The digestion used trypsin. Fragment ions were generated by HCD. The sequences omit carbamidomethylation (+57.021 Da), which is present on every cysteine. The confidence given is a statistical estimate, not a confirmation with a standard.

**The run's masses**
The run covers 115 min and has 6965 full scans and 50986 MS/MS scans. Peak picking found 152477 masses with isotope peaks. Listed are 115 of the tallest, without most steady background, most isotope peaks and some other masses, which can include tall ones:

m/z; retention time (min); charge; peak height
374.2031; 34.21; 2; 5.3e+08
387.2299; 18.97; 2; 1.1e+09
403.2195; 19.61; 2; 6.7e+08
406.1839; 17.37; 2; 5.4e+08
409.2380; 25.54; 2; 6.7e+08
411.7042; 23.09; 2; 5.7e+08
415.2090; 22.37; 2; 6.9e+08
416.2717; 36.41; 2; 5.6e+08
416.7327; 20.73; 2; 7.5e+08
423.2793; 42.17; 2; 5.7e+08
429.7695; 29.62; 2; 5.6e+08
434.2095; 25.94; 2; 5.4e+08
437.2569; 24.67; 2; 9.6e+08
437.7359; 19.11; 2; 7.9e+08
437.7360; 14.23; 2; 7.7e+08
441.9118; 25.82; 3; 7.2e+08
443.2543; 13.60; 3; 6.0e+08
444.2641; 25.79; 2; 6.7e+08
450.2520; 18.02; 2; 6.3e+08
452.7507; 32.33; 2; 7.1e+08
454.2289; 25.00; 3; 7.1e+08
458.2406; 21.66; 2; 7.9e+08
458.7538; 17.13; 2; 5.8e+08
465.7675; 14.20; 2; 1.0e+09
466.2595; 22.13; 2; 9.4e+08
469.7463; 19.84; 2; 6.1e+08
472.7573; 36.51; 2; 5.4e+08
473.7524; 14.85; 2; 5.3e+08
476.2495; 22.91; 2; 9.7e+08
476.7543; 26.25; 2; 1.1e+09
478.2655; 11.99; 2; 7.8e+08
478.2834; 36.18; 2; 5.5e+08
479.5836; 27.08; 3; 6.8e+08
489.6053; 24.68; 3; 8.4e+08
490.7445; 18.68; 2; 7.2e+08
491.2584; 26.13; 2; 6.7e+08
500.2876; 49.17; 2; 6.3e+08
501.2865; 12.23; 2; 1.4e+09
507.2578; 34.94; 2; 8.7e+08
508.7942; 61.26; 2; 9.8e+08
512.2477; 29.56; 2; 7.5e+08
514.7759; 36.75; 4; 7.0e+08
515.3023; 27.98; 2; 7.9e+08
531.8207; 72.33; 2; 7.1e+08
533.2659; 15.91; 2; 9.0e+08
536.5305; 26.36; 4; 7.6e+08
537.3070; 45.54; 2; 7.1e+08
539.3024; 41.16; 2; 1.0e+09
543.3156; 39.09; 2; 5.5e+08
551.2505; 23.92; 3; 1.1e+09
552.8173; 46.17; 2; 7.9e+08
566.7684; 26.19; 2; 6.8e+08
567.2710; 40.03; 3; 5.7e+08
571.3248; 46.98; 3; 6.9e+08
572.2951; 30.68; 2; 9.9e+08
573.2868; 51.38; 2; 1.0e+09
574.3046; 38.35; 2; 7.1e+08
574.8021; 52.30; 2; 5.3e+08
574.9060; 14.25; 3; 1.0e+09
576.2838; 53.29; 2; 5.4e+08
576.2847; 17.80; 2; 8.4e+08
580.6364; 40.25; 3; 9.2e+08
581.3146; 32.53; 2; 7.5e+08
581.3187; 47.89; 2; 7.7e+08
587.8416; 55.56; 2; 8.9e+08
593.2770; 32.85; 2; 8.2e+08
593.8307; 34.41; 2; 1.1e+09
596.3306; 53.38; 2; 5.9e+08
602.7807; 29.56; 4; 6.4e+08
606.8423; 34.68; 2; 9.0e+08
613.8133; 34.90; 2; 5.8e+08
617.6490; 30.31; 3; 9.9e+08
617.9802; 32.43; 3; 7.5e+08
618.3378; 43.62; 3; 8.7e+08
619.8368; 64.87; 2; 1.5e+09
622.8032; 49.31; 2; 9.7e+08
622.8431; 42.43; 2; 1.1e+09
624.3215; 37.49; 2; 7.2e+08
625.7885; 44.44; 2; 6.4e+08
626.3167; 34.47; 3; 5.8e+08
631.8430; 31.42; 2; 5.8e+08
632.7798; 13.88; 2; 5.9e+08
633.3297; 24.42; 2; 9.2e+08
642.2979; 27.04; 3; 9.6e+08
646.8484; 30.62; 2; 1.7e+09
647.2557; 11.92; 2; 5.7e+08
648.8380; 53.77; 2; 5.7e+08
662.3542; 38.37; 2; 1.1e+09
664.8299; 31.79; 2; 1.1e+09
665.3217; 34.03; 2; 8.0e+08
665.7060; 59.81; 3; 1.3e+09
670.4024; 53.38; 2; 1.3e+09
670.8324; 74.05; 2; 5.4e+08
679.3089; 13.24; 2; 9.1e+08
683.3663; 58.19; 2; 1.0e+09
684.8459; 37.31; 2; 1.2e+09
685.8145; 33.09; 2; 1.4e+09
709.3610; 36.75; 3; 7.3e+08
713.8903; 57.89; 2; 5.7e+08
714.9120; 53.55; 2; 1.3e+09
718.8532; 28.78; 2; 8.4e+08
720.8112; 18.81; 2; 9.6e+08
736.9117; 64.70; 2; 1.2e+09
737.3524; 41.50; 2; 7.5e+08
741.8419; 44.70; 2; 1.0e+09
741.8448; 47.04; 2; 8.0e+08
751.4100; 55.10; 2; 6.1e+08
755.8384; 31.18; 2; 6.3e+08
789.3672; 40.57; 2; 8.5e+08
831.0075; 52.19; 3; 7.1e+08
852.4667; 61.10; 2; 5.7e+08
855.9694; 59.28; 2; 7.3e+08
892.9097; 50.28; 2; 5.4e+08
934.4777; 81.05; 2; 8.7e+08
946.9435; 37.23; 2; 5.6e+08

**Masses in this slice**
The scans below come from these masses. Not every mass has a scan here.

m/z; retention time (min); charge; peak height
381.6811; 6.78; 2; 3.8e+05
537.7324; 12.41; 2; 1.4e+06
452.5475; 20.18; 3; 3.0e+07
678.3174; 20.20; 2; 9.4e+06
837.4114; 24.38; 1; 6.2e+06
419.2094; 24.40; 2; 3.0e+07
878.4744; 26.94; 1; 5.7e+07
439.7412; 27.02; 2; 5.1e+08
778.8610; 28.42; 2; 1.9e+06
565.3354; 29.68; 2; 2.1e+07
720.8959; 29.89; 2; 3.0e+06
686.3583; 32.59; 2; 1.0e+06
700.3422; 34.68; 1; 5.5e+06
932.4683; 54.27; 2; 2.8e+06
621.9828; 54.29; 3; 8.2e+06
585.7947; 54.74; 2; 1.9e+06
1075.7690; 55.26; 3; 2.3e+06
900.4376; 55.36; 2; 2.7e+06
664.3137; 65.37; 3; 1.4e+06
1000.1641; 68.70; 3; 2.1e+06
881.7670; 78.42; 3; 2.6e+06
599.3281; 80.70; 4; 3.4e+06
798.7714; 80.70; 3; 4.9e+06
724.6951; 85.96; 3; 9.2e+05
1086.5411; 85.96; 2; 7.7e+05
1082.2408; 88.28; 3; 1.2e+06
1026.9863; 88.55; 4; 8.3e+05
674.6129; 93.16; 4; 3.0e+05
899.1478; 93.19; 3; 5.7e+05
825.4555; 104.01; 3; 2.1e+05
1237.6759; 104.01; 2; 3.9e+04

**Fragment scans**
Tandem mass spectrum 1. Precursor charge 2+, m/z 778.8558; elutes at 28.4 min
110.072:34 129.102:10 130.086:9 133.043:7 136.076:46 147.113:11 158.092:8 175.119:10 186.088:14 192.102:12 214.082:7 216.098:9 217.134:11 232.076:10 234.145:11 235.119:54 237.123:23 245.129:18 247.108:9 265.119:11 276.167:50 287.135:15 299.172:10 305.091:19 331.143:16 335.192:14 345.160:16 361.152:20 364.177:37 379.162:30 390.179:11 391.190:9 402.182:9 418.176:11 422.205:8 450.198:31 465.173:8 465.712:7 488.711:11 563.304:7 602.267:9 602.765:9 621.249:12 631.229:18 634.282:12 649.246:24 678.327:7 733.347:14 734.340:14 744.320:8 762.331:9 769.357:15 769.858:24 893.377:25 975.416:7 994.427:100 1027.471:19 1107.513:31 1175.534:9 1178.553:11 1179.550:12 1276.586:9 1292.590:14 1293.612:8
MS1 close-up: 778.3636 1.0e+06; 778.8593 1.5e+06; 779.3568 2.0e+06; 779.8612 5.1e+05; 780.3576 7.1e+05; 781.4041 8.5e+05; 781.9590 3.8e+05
Potential peptides:
#1 YTNAITCVNEDTR [99%]
Ions assigned:
133.043 → imm C(cam)
136.076 → imm Y
158.092 → y1-NH3
175.119 → y1
186.088 → internal-NA
216.098 → internal-TN
237.123 → a2
247.108 → b2-H2O
265.119 → b2
276.167 → y2
287.135 → internal-TNA
299.172 → internal-NAI
361.152 → b3-H2O
379.162 → b3
391.190 → y3
422.205 → a4
450.198 → b4
488.711 → y8-H2O²⁺
634.282 → y5
733.347 → y6
769.858 → precursor-H2O²⁺
893.377 → y7
994.427 → y8
1107.513 → y9
1178.553 → y10
1179.550 → y10+i
1292.590 → y11

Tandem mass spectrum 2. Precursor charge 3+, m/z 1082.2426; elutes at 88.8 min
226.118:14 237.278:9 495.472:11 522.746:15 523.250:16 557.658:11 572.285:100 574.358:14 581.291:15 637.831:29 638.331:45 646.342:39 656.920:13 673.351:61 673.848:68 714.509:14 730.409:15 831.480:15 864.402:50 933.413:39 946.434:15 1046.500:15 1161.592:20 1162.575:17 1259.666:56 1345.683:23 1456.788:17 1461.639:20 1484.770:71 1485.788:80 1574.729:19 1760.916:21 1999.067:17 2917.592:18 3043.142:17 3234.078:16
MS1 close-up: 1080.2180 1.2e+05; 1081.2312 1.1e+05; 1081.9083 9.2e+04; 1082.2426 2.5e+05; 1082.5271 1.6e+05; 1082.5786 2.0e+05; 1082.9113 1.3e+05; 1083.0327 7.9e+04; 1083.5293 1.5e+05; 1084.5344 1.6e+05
Potential peptides: no confident match

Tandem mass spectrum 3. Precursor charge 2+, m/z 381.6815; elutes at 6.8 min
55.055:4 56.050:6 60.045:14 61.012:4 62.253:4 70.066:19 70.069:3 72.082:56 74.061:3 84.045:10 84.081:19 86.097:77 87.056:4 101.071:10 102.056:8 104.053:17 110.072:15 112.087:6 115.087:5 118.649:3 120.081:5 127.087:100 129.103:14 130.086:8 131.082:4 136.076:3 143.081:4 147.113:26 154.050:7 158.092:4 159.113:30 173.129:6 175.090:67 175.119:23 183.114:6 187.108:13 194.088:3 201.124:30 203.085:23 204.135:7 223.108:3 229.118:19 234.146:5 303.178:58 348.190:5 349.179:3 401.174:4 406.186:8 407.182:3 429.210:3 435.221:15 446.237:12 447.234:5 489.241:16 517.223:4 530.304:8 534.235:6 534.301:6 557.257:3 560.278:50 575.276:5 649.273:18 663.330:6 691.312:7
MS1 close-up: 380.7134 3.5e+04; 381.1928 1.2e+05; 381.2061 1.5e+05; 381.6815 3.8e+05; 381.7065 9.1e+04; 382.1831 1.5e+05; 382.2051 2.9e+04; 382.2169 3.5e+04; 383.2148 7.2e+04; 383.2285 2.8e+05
Potential peptides:
#1 AMAADQR [98%]
Ions assigned:
84.045 → imm Q-NH3
101.071 → imm Q
104.053 → imm M
112.087 → imm R-NH3
158.092 → y1-NH3
175.090 → a2
175.119 → y1
203.085 → b2
303.178 → y2
401.174 → y3-NH3
489.241 → y4
560.278 → y5

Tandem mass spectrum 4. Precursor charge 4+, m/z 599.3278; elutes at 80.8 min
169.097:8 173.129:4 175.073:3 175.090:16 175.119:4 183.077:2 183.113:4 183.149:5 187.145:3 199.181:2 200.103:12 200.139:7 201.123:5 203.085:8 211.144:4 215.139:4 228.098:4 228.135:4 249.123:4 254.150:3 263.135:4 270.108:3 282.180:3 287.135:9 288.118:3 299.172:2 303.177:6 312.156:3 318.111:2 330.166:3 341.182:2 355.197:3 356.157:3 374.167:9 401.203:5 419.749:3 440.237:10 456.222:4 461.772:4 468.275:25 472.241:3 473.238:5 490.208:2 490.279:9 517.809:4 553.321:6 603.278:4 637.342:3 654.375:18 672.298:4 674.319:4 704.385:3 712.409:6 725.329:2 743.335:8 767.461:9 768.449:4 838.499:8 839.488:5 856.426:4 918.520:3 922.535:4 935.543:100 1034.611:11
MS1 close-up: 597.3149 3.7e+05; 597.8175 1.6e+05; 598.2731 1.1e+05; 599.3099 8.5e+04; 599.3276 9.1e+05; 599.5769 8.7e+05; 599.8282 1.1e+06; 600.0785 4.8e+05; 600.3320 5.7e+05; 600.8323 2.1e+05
Potential peptides:
#1 AMADTLASILSSAQVPAITIHGAR [99%]
Ions assigned:
169.097 → internal-PA
173.129 → internal-SI-CO
175.073 → internal-SS
175.090 → a2
175.119 → y1
183.113 → internal-SI-H2O
187.145 → internal-TL-CO
200.103 → internal-AQ
200.139 → internal-QV-CO
201.123 → internal-SI
203.085 → b2
215.139 → internal-TL
228.135 → internal-QV
270.108 → internal-ADT-H2O
282.180 → internal-PAI
287.135 → internal-SAQ
288.118 → internal-ADT
299.172 → internal-AQV
303.177 → y3
312.156 → internal-DTL-H2O
318.111 → internal-MAD
330.166 → internal-DTL
374.167 → internal-SSAQ
401.203 → internal-ADTL
419.749 → y8²⁺
440.237 → y4
468.275 → y9²⁺
517.809 → y10²⁺
553.321 → y5
603.278 → b6
637.342 → y6-NH3
654.375 → y6
674.319 → b7
704.385 → y14²⁺
743.335 → b8-H2O
767.461 → y7
856.426 → b9-H2O
918.520 → y9-NH3
935.543 → y9
1034.611 → y10

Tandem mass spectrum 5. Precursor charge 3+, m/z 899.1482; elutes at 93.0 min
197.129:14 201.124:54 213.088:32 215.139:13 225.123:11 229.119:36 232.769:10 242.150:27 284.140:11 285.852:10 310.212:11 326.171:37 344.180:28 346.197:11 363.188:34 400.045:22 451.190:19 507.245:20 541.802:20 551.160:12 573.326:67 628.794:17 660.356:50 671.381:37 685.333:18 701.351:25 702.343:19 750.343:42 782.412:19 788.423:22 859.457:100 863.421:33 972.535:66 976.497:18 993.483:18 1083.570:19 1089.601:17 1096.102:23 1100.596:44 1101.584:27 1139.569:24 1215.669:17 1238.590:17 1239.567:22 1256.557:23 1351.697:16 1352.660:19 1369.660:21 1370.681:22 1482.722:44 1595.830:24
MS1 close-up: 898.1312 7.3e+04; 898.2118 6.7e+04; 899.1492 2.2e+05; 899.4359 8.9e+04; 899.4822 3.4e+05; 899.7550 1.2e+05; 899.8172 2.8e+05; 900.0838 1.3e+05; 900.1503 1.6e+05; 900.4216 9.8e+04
Potential peptides:
#1 ETLYPSEHIADLLIQLAQSPLSEK [99%]
Ions assigned:
197.129 → internal-TL-H2O
201.124 → internal-LS
213.088 → b2-H2O
215.139 → internal-TL
229.119 → internal-DL
242.150 → internal-IQ
326.171 → b3-H2O
344.180 → b3
363.188 → y3
451.190 → internal-PSEH
507.245 → b4
541.802 → y10-H2O²⁺
573.326 → y5
628.794 → b11²⁺
660.356 → y6
685.333 → b12²⁺
788.423 → y7
859.457 → y8
972.535 → y9
1083.570 → y10-NH3
1100.596 → y10
1101.584 → b20-H2O²⁺
1369.660 → b12
1595.830 → b14

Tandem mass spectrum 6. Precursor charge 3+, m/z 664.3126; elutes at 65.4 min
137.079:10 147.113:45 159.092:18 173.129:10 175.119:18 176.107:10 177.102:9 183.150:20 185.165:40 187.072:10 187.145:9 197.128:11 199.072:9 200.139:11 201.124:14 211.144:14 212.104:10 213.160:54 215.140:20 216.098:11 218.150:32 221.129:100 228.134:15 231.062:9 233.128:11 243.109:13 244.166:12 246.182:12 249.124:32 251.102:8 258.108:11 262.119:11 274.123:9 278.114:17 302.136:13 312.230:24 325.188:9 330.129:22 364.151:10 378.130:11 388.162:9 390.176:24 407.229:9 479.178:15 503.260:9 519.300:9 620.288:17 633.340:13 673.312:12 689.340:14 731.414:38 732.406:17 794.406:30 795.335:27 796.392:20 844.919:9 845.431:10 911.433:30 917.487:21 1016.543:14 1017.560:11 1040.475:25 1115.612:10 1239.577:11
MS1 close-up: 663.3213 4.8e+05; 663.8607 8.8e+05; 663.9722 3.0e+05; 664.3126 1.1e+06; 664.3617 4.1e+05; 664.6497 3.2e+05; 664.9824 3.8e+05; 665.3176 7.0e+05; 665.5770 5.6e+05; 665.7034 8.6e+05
Potential peptides:
#1 FNQIAETFEDYNCLVK [99%]
Ions assigned:
147.113 → y1
246.182 → y2
262.119 → b2
390.176 → b3
503.260 → b4
519.300 → y4
633.340 → y5
911.433 → y7
1040.475 → y8

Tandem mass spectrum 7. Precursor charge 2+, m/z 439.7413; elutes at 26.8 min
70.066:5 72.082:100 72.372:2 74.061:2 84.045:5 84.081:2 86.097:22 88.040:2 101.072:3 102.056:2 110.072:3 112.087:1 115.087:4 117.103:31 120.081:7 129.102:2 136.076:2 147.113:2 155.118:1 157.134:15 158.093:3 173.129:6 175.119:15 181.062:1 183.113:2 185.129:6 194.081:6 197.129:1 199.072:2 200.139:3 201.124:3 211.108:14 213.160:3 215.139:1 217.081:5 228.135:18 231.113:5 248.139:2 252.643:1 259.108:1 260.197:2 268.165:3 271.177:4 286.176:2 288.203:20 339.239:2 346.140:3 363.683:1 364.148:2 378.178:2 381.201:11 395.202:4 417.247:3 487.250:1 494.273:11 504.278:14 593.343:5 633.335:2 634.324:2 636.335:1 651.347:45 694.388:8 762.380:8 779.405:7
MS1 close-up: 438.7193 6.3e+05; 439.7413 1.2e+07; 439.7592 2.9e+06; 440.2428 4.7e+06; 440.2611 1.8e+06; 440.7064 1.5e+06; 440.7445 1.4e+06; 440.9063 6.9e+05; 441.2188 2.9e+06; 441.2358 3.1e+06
Potential peptides:
#1 VQFSEIR [99%]
Ions assigned:
72.082 → imm V
84.045 → imm E-H2O
86.097 → imm L/I
101.072 → imm Q
102.056 → imm E
112.087 → imm R-NH3
120.081 → imm F
158.093 → y1-NH3
175.119 → y1
199.072 → internal-SE-H2O
200.139 → a2
211.108 → b2-NH3
217.081 → internal-SE
228.135 → b2
252.643 → y4²⁺
271.177 → y2-NH3
288.203 → y2
346.140 → internal-FSE-H2O
364.148 → internal-FSE
381.201 → y6-H2O²⁺
417.247 → y3
487.250 → y4-NH3
504.278 → y4
633.335 → y5-H2O
634.324 → y5-NH3
651.347 → y5
762.380 → y6-NH3
779.405 → y6

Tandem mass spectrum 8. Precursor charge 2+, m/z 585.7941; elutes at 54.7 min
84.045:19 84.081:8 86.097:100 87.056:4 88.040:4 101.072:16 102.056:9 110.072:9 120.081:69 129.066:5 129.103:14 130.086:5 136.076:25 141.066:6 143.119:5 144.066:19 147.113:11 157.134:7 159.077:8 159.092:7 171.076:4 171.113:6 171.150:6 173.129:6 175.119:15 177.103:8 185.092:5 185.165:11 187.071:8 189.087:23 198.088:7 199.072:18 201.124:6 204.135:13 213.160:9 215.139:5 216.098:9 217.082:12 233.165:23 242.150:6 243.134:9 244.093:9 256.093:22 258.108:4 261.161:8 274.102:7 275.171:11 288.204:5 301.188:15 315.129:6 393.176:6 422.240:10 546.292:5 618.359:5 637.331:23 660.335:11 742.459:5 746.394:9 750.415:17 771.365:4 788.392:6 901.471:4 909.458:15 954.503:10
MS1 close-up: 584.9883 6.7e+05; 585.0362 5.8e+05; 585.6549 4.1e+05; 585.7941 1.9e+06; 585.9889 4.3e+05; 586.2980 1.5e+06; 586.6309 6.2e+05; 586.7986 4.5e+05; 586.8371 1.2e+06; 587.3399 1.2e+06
Potential peptides:
#1 DTGFLSQFAGK [99%]
Ions assigned:
84.045 → imm Q-NH3
84.081 → imm K-NH3
86.097 → imm L/I
88.040 → a1
101.072 → imm Q
120.081 → imm F
129.066 → internal-AG
129.103 → y1-H2O
130.086 → y1-NH3
141.066 → internal-TG-H2O
147.113 → y1
159.077 → internal-TG
173.129 → internal-LS-CO
189.087 → a2
198.088 → internal-SQ-H2O
199.072 → b2-H2O
201.124 → internal-LS
204.135 → y2
216.098 → internal-SQ
217.082 → b2
233.165 → internal-FL-CO
256.093 → b3-H2O
261.161 → internal-FL
274.102 → b3
275.171 → y3
422.240 → y4
637.331 → y6
750.415 → y7
954.503 → y9

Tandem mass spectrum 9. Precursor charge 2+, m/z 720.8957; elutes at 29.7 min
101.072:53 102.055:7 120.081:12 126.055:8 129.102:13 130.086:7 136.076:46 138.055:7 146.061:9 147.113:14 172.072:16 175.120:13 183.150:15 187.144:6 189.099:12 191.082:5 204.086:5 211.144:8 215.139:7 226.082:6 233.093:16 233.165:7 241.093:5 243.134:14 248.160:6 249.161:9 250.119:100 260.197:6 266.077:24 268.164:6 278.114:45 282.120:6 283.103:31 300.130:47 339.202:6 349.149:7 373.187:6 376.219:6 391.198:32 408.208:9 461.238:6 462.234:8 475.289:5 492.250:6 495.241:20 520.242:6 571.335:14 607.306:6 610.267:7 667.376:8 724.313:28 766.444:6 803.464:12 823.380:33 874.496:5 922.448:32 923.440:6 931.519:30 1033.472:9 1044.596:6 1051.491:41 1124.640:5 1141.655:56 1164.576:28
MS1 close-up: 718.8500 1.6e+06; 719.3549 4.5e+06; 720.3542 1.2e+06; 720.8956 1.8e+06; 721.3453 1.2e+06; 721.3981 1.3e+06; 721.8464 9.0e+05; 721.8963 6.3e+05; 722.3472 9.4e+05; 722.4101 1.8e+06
Potential peptides:
#1 NGQPLGASQLVQTK [99%]
Ions assigned:
101.072 → imm Q
129.102 → y1-H2O
130.086 → y1-NH3
147.113 → y1
172.072 → b2
248.160 → y2
268.164 → internal-PLG
282.120 → b3-H2O
283.103 → b3-NH3
300.130 → b3
339.202 → internal-QPL
376.219 → y3
475.289 → y4
492.250 → b5-H2O
571.335 → y11²⁺
803.464 → y7
874.496 → y8
931.519 → y9
1044.596 → y10
1124.640 → y11-NH3
1141.655 → y11
Apparently also in the isolation window: NYIEVVNDSSSSK, charge 2, m/z 721.34; its peaks: b2 278.114, b3 391.198, y4 408.208, y5 495.241, b4 520.242, y6 610.267, y7 724.313, y8 823.380, y9 922.448, y10 1051.491, y11 1164.576

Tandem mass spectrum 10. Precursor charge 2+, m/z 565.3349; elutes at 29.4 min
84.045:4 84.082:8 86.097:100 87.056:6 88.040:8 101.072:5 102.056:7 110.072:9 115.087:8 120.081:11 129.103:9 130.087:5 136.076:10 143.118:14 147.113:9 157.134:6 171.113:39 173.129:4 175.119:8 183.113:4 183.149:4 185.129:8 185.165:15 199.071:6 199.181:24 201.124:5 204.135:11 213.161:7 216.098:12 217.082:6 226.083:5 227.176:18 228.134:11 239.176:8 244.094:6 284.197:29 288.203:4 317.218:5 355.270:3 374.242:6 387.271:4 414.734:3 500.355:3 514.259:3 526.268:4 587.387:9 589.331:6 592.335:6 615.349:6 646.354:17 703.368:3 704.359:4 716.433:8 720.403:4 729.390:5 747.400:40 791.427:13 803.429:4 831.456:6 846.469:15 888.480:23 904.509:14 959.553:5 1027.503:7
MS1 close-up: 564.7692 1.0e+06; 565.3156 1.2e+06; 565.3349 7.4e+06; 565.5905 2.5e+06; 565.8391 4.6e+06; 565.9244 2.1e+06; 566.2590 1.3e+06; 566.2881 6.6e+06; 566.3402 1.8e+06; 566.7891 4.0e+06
Potential peptides:
#1 VALVTGGGTGLGK [98%]
Ions assigned:
84.082 → imm K-NH3
86.097 → imm L/I
129.103 → y1-H2O
130.087 → y1-NH3
143.118 → a2
147.113 → y1
157.134 → internal-AL-CO
171.113 → b2
173.129 → internal-VT-CO
183.113 → internal-VT-H2O
185.129 → internal-AL
185.165 → internal-LV-CO
201.124 → internal-VT
204.135 → y2
213.161 → internal-LV
216.098 → internal-TGG
228.134 → internal-GLG
284.197 → b3
317.218 → y3
374.242 → y4
414.734 → y10-H2O²⁺
589.331 → y7
646.354 → y8
729.390 → y9-H2O
747.400 → y9
846.469 → y10
959.553 → y11

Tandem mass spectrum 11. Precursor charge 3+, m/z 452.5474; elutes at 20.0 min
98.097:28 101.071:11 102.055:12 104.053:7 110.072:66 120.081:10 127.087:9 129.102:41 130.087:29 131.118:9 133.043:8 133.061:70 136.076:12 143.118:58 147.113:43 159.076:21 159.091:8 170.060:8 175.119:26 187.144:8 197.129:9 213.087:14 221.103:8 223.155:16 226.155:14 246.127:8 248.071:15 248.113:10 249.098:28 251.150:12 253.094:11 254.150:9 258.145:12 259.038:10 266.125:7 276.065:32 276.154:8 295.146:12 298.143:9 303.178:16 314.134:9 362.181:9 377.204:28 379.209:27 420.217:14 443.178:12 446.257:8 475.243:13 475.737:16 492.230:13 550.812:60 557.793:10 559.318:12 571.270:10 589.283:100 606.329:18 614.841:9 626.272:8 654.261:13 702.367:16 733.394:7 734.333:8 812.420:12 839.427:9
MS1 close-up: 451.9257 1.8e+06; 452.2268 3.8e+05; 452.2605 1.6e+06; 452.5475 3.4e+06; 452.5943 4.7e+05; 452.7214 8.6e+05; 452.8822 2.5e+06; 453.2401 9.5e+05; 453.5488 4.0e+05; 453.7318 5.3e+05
Potential peptides:
#1 DCIQHIPDTEK [99%]
Ions assigned:
101.071 → imm Q
102.055 → imm E
110.072 → imm H
129.102 → y1-H2O
130.087 → y1-NH3
133.043 → imm C(cam)
147.113 → y1
248.071 → a2
258.145 → y2-H2O
276.065 → b2
276.154 → y2
295.146 → y5²⁺
314.134 → internal-PDT
377.204 → y3
379.209 → internal-IQH
420.217 → y7²⁺
443.178 → internal-PDTE
475.243 → y8-H2O²⁺
475.737 → y8-NH3²⁺
492.230 → y4
571.270 → y5-H2O
589.283 → y5
626.272 → a5
654.261 → b5
702.367 → y6
839.427 → y7

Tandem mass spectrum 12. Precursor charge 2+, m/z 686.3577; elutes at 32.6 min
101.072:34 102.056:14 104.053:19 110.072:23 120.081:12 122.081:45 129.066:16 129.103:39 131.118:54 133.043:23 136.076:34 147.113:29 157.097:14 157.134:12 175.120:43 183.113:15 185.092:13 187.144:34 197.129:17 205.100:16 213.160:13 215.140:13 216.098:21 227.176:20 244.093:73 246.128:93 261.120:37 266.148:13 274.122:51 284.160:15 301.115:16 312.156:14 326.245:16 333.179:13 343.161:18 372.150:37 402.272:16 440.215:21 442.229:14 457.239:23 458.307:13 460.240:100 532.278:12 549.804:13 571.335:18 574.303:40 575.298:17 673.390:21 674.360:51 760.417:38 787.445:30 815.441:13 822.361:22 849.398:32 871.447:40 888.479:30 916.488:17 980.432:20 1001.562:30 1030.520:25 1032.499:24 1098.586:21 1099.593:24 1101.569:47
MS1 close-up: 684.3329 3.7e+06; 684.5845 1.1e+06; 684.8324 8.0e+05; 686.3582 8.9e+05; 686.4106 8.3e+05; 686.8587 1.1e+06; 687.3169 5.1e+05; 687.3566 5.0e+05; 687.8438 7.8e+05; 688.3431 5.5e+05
Potential peptides:
#1 LCPSVIQPVACK [65%]
Ions assigned:
101.072 → imm Q
129.103 → y1-H2O
133.043 → imm C(cam)
147.113 → y1
246.128 → a2
274.122 → b2
549.804 → y10²⁺
574.303 → y5
815.441 → y7
1098.586 → y10
1099.593 → y10+i

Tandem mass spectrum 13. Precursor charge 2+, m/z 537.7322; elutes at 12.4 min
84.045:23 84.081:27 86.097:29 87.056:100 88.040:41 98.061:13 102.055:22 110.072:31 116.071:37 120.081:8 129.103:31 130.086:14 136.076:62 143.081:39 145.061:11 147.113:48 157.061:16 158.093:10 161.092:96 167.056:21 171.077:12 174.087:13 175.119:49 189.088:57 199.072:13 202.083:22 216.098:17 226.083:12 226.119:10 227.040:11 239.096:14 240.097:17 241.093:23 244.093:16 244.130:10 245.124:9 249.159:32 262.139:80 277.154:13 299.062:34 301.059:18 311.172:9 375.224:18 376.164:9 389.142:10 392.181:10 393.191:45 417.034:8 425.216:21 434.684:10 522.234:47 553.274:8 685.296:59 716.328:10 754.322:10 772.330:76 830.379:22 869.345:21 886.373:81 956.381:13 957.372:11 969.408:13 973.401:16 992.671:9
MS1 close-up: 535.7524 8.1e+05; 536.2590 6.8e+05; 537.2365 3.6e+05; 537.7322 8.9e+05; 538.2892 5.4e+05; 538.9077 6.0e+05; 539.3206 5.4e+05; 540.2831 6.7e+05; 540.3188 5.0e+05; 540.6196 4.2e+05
Potential peptides:
#1 TSNSYEMSR [99%]
Ions assigned:
84.045 → imm E-H2O
87.056 → imm N
102.055 → imm E
136.076 → imm Y
158.093 → y1-NH3
161.092 → a2
171.077 → b2-H2O
174.087 → internal-SN-CO
175.119 → y1
189.088 → b2
202.083 → internal-SN
245.124 → y2-NH3
376.164 → y3-NH3
393.191 → y3
434.684 → y7-H2O²⁺
522.234 → y4
685.296 → y5
754.322 → y6-H2O
772.330 → y6
869.345 → y7-NH3
886.373 → y7
956.381 → y8-NH3
973.401 → y8

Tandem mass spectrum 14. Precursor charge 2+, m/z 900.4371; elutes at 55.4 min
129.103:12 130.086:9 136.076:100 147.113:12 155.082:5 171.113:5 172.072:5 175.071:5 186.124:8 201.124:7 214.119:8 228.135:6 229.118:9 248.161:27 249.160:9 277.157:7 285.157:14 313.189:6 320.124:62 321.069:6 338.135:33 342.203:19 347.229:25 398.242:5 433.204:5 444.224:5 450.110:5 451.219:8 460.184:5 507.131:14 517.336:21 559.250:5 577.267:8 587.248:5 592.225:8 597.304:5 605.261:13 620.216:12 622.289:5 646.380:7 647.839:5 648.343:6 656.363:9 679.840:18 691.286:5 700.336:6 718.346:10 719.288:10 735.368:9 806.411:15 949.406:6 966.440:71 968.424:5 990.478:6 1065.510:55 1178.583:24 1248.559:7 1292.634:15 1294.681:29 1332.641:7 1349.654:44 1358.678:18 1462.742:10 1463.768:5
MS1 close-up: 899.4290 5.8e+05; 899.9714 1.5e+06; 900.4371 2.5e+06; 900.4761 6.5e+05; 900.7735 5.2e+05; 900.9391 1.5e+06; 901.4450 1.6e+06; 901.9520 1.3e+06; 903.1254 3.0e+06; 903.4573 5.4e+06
Potential peptides:
#1 SSYLGNLVCCEGIVTK [99%]
Ions assigned:
129.103 → y1-H2O
130.086 → y1-NH3
136.076 → imm Y
147.113 → y1
171.113 → internal-LG
172.072 → internal-GN
175.071 → b2
201.124 → internal-VT
228.135 → internal-NL
248.161 → y2
249.160 → internal-YL-CO
277.157 → internal-YL
285.157 → internal-LGN
320.124 → b3-H2O
321.069 → internal-CC
338.135 → b3
347.229 → y3
398.242 → internal-LGNL
433.204 → b4-H2O
450.110 → internal-CCE
451.219 → b4
460.184 → internal-CEGI
507.131 → internal-CCEG
517.336 → y5
605.261 → b6-NH3
622.289 → b6
646.380 → y6
718.346 → b7-NH3
735.368 → b7
806.411 → y7
949.406 → y8-NH3
966.440 → y8
1065.510 → y9
1178.583 → y10
1292.634 → y11
1332.641 → y12-NH3
1349.654 → y12
1462.742 → y13

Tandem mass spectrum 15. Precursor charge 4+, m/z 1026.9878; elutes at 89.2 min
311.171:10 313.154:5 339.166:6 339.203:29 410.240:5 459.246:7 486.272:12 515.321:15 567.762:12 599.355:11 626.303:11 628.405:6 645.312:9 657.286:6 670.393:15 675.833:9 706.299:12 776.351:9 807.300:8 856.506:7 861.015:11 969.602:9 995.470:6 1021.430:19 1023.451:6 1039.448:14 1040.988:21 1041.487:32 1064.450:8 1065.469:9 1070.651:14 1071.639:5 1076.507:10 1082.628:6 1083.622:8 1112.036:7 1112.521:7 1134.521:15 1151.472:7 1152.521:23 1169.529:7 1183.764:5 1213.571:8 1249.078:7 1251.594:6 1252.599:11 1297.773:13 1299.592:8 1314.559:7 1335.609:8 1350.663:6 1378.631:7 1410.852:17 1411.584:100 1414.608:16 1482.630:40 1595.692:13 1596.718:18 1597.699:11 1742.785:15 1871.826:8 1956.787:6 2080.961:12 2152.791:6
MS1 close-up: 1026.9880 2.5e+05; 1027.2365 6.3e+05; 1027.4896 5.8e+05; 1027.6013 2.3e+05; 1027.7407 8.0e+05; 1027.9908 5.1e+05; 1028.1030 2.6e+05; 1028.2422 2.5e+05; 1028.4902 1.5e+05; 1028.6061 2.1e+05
Potential peptides:
#1 LTDAGAMDYTIVVSATASDAAPLQFLAPYSGCAMGEHFR [90%]
Ions assigned:
339.203 → internal-PLQ
410.240 → internal-APLQ
459.246 → y3
486.272 → internal-PLQF
599.355 → internal-PLQFL
645.312 → y5
670.393 → internal-PLQFLA
706.299 → y12²⁺
776.351 → y6
1021.430 → b10-H2O
1039.448 → b10
1040.988 → y18²⁺
1041.487 → y18²⁺+i
1064.450 → y9
1076.507 → y19²⁺
1112.036 → y20²⁺
1134.521 → b11-H2O
1151.472 → y10
1152.521 → b11
1169.529 → y21²⁺
1251.594 → b12
1314.559 → y11
1350.663 → b13
1411.584 → y12
1482.630 → y13
1595.692 → y14
1742.785 → y15
2080.961 → y18

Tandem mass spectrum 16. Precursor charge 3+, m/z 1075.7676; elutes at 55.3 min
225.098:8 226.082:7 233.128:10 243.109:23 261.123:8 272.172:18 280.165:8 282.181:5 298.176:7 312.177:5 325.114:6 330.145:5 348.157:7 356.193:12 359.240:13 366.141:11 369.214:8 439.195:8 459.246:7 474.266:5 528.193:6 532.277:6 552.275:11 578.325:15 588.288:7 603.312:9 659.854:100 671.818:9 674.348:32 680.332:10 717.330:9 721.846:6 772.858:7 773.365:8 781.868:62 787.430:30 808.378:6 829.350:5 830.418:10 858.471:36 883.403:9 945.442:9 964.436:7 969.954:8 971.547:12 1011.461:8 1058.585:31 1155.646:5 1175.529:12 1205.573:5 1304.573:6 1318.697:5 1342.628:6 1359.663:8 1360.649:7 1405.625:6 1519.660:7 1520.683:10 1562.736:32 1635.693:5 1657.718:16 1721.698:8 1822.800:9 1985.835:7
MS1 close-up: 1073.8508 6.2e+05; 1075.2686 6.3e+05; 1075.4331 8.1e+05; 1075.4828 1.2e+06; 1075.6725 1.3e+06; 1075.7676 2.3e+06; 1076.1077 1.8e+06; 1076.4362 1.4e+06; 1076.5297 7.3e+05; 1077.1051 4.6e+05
Potential peptides: no peptide assigned

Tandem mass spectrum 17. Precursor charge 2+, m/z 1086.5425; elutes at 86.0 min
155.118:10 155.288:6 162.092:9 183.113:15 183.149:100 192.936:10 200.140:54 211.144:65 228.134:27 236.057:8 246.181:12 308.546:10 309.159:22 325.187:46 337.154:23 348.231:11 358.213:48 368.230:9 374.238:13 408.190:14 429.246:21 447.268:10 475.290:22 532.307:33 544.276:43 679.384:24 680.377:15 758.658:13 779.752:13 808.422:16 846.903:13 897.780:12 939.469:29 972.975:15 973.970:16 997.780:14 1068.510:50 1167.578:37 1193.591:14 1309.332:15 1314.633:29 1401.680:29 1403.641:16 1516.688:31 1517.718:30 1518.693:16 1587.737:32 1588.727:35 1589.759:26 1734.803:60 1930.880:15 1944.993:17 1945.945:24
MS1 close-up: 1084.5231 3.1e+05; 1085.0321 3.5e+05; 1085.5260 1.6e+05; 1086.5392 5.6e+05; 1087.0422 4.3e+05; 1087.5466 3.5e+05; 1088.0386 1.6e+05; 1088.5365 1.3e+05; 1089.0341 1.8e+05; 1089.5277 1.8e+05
Potential peptides:
#1 NLPIFADSFVEMEFGTGAVK [99%]
Ions assigned:
183.149 → internal-LP-CO
200.140 → a2
211.144 → internal-LP
228.134 → b2
246.181 → y2
325.187 → b3
358.213 → internal-PIF
374.238 → y4
475.290 → y5
532.307 → y6
544.276 → internal-PIFAD
679.384 → y7
808.422 → y8
939.469 → y9
972.975 → y18²⁺
1068.510 → y10
1167.578 → y11
1314.633 → y12
1401.680 → y13
1516.688 → y14
1587.737 → y15
1588.727 → y15+i
1734.803 → y16

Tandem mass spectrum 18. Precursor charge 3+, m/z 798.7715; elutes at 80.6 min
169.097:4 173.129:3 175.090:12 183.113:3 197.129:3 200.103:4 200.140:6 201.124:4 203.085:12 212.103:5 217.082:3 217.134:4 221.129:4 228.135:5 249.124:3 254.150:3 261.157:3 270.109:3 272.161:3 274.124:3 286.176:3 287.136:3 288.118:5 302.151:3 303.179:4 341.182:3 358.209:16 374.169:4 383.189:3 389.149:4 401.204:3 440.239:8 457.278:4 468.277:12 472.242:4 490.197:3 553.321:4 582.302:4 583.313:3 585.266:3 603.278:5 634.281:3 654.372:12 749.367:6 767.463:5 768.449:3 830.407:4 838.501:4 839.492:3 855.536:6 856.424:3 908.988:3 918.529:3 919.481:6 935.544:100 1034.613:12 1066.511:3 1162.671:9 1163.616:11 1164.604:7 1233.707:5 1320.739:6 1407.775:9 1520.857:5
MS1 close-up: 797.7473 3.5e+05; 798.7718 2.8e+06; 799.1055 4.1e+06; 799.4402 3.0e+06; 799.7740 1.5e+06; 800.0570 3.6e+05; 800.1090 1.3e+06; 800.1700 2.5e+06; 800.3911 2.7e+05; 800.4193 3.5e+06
The same neutral mass as scan 4, at another charge and at about the same time. Recurring here: that scan's b6, y3, y4, y5, y6, y9, y9²⁺ and y10.
Potential peptides:
#1 AMADTLASILSSAQVPAITIHGAR [90%]
Ions assigned:
169.097 → internal-PA
173.129 → internal-SI-CO
175.090 → a2
183.113 → internal-SI-H2O
197.129 → internal-VP
200.103 → internal-AQ
200.140 → internal-QV-CO
201.124 → internal-SI
203.085 → b2
217.082 → internal-DT
228.135 → internal-QV
254.150 → internal-LAS-H2O
270.109 → internal-ADT-H2O
272.161 → internal-LAS
274.124 → b3
286.176 → internal-TLA
287.136 → internal-SAQ
288.118 → internal-ADT
303.179 → y3
374.169 → internal-SSAQ
389.149 → b4
401.204 → internal-ADTL
440.239 → y4
468.277 → y9²⁺
490.197 → b5
553.321 → y5
585.266 → b6-H2O
603.278 → b6
654.372 → y6
856.424 → b9-H2O
935.544 → y9
1034.613 → y10
1162.671 → y11
1233.707 → y12
1320.739 → y13
1407.775 → y14
1520.857 → y15

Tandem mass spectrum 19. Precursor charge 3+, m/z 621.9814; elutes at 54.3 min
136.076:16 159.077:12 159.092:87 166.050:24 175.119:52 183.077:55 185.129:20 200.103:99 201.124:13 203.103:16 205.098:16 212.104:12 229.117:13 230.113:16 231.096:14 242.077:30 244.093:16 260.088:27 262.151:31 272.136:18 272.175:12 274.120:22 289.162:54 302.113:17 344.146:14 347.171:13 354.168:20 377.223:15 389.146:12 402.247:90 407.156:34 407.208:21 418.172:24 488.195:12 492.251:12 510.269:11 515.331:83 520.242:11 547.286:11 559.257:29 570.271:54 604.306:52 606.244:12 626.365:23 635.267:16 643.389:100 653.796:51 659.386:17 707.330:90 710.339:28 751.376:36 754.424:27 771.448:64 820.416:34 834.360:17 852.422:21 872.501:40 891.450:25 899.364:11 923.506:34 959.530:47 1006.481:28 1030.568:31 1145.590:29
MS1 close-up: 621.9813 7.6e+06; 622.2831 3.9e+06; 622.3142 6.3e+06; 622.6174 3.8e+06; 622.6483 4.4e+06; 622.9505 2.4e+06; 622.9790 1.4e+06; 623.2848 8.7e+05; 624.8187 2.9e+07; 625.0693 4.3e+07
Potential peptides:
#1 AQFGSDLDASTQQLLNR [99%]
Ions assigned:
159.077 → internal-AS
175.119 → y1
183.077 → b2-NH3
200.103 → b2
201.124 → internal-DL-CO
205.098 → internal-FG
212.104 → internal-TQ-H2O
229.117 → internal-DL
230.113 → internal-TQ
242.077 → internal-GSD-H2O
260.088 → internal-GSD
272.136 → y2-NH3
289.162 → y2
344.146 → internal-DLD
347.171 → b3
402.247 → y3
407.156 → internal-FGSD
515.331 → y4
626.365 → y5-NH3
643.389 → y5
754.424 → y6-NH3
771.448 → y6
834.360 → b8
872.501 → y7
959.530 → y8
1030.568 → y9
1145.590 → y10

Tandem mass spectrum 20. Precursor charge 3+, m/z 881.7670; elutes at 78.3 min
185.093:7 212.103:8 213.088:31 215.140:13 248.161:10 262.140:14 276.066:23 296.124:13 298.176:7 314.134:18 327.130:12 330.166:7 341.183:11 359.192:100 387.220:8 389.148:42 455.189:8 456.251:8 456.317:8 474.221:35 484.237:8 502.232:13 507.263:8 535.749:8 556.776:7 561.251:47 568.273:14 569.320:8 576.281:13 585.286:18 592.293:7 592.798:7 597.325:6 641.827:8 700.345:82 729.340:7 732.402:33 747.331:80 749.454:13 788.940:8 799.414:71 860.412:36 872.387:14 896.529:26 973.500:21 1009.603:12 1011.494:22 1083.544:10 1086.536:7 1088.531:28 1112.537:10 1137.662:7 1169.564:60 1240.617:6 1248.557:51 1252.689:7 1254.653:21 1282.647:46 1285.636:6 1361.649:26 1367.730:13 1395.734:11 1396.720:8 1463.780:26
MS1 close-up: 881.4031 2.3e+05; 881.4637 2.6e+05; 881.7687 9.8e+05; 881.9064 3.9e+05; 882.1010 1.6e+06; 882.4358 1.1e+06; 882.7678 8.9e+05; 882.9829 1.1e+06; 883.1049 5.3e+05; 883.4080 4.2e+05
Potential peptides:
#1 VMRPTDVPDTGLLCDLLWSDPDK [99%]
Ions assigned:
185.093 → internal-PD-CO
213.088 → internal-PD
262.140 → y2
276.066 → internal-CD
296.124 → internal-PTD-H2O
314.134 → internal-PTD
341.183 → y3-H2O
359.192 → y3
387.220 → b3
389.148 → internal-LCD
474.221 → y4
484.237 → internal-PDTGL
502.232 → internal-LLCD
556.776 → b10²⁺
561.251 → y5
576.281 → b11-H2O²⁺
585.286 → b11²⁺
597.325 → internal-PDTGLL
641.827 → b12²⁺
700.345 → b6
747.331 → y6
799.414 → b7
860.412 → y7
973.500 → y8
1011.494 → b9
1088.531 → y9
1112.537 → b10
1169.564 → b11
1248.557 → y10
1254.653 → a12
1282.647 → b12
1361.649 → y11
1367.730 → a13
1395.734 → b13

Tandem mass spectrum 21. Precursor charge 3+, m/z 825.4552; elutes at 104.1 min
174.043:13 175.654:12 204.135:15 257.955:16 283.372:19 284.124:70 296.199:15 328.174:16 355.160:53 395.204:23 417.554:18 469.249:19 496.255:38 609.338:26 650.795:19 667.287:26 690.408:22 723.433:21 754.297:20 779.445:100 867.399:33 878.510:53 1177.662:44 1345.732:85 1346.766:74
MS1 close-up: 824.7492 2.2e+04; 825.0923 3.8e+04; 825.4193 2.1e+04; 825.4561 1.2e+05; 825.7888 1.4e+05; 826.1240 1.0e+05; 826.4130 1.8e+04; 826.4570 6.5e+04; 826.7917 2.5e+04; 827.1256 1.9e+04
Potential peptides:
#1 ECLQTALSLLPADALVGLITYGR [90%]
Ions assigned:
284.124 → internal-PAD
355.160 → internal-PADA
395.204 → y3
496.255 → y4
609.338 → y5
779.445 → y7
878.510 → y8
1177.662 → y11

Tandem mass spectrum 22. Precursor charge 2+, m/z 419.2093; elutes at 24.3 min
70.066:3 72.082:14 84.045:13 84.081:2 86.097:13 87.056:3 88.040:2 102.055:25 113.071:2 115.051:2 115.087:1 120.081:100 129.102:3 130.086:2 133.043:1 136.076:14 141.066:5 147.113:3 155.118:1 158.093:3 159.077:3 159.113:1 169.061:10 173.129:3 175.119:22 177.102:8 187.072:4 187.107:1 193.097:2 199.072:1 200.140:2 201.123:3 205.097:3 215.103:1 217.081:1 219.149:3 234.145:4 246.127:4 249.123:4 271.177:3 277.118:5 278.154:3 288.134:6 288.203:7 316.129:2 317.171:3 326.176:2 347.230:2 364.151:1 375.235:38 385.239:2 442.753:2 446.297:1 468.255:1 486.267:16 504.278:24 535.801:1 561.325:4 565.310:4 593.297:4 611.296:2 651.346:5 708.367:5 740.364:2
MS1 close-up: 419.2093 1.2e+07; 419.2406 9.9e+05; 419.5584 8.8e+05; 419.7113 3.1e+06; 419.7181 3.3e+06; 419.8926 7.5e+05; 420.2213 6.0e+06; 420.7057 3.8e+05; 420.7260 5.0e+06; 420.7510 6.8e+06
Potential peptides:
#1 EGFESIR [99%]
Ions assigned:
84.045 → imm E-H2O
86.097 → imm L/I
102.055 → a1
120.081 → imm F
158.093 → y1-NH3
159.077 → a2
169.061 → b2-H2O
173.129 → internal-SI-CO
175.119 → y1
177.102 → internal-GF-CO
187.072 → b2
199.072 → internal-ES-H2O
201.123 → internal-SI
205.097 → internal-GF
217.081 → internal-ES
249.123 → internal-FE-CO
271.177 → y2-NH3
277.118 → internal-FE
288.203 → y2
316.129 → b3-H2O
317.171 → y5-H2O²⁺
326.176 → y5²⁺
364.151 → internal-FES
375.235 → y3
486.267 → y4-H2O
504.278 → y4
651.346 → y5
708.367 → y6

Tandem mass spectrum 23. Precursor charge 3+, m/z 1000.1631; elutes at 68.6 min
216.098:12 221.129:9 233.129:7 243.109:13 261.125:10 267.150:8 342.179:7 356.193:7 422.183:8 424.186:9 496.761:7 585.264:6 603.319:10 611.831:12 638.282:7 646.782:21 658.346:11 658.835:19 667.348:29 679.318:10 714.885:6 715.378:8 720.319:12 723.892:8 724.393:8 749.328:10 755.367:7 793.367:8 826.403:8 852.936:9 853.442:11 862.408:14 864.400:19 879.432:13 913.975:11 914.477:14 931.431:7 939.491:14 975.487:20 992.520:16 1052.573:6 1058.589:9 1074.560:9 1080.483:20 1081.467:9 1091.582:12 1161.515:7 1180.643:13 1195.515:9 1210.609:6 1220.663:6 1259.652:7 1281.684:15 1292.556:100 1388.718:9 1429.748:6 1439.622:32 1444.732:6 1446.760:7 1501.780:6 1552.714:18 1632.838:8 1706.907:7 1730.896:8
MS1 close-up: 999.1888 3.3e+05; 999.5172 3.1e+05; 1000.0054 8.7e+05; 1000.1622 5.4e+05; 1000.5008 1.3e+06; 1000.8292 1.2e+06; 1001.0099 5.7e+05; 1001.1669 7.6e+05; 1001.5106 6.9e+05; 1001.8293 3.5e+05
Potential peptides:
#1 QGIDTHNIIVNQLLFPDTDANGTVSCR [99%]
Ions assigned:
243.109 → internal-NQ
261.125 → y4²⁺
342.179 → internal-VNQ
356.193 → internal-NQL
422.183 → y3
424.186 → y8-NH3²⁺
496.761 → b9²⁺
603.319 → b11²⁺
646.782 → y12²⁺
658.346 → b12-H2O²⁺
658.835 → b12-NH3²⁺
667.348 → b12²⁺
679.318 → y6
714.885 → b13-H2O²⁺
715.378 → b13-NH3²⁺
720.319 → y13²⁺
723.892 → b13²⁺
724.393 → b13²⁺+i
749.328 → b7-NH3
793.367 → y7
862.408 → b8-NH3
864.400 → y8
879.432 → b8
975.487 → b9-NH3
992.520 → b9
1074.560 → b10-NH3
1080.483 → y10
1091.582 → b10
1195.515 → y11
1292.556 → y12
1429.748 → b13-NH3
1439.622 → y13
1446.760 → b13
1552.714 → y14
1706.907 → b15

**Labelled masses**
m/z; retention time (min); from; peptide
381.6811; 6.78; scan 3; AMAADQR
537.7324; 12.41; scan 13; TSNSYEMSR
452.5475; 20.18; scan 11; DCIQHIPDTEK
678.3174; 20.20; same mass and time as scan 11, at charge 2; DCIQHIPDTEK
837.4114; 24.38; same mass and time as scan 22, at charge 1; EGFESIR
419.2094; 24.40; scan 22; EGFESIR
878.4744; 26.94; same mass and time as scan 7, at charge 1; VQFSEIR
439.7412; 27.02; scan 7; VQFSEIR
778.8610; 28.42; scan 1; YTNAITCVNEDTR
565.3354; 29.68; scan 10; VALVTGGGTGLGK
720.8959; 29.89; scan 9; NGQPLGASQLVQTK
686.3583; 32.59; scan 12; LCPSVIQPVACK (uncertain)
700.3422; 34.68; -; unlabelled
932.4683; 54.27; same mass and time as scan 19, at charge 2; AQFGSDLDASTQQLLNR
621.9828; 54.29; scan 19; AQFGSDLDASTQQLLNR
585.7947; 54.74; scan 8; DTGFLSQFAGK
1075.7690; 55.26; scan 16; unlabelled
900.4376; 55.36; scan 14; SSYLGNLVCCEGIVTK
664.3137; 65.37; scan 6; FNQIAETFEDYNCLVK
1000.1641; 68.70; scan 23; QGIDTHNIIVNQLLFPDTDANGTVSCR
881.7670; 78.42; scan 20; VMRPTDVPDTGLLCDLLWSDPDK
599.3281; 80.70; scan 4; AMADTLASILSSAQVPAITIHGAR
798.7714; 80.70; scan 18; AMADTLASILSSAQVPAITIHGAR
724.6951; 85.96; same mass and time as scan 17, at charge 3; NLPIFADSFVEMEFGTGAVK
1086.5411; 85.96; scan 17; NLPIFADSFVEMEFGTGAVK
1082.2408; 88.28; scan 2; unlabelled
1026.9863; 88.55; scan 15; LTDAGAMDYTIVVSATASDAAPLQFLAPYSGCAMGEHFR
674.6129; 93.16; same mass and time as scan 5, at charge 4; ETLYPSEHIADLLIQLAQSPLSEK
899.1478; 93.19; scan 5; ETLYPSEHIADLLIQLAQSPLSEK
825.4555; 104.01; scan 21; ECLQTALSLLPADALVGLITYGR
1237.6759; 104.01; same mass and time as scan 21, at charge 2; ECLQTALSLLPADALVGLITYGR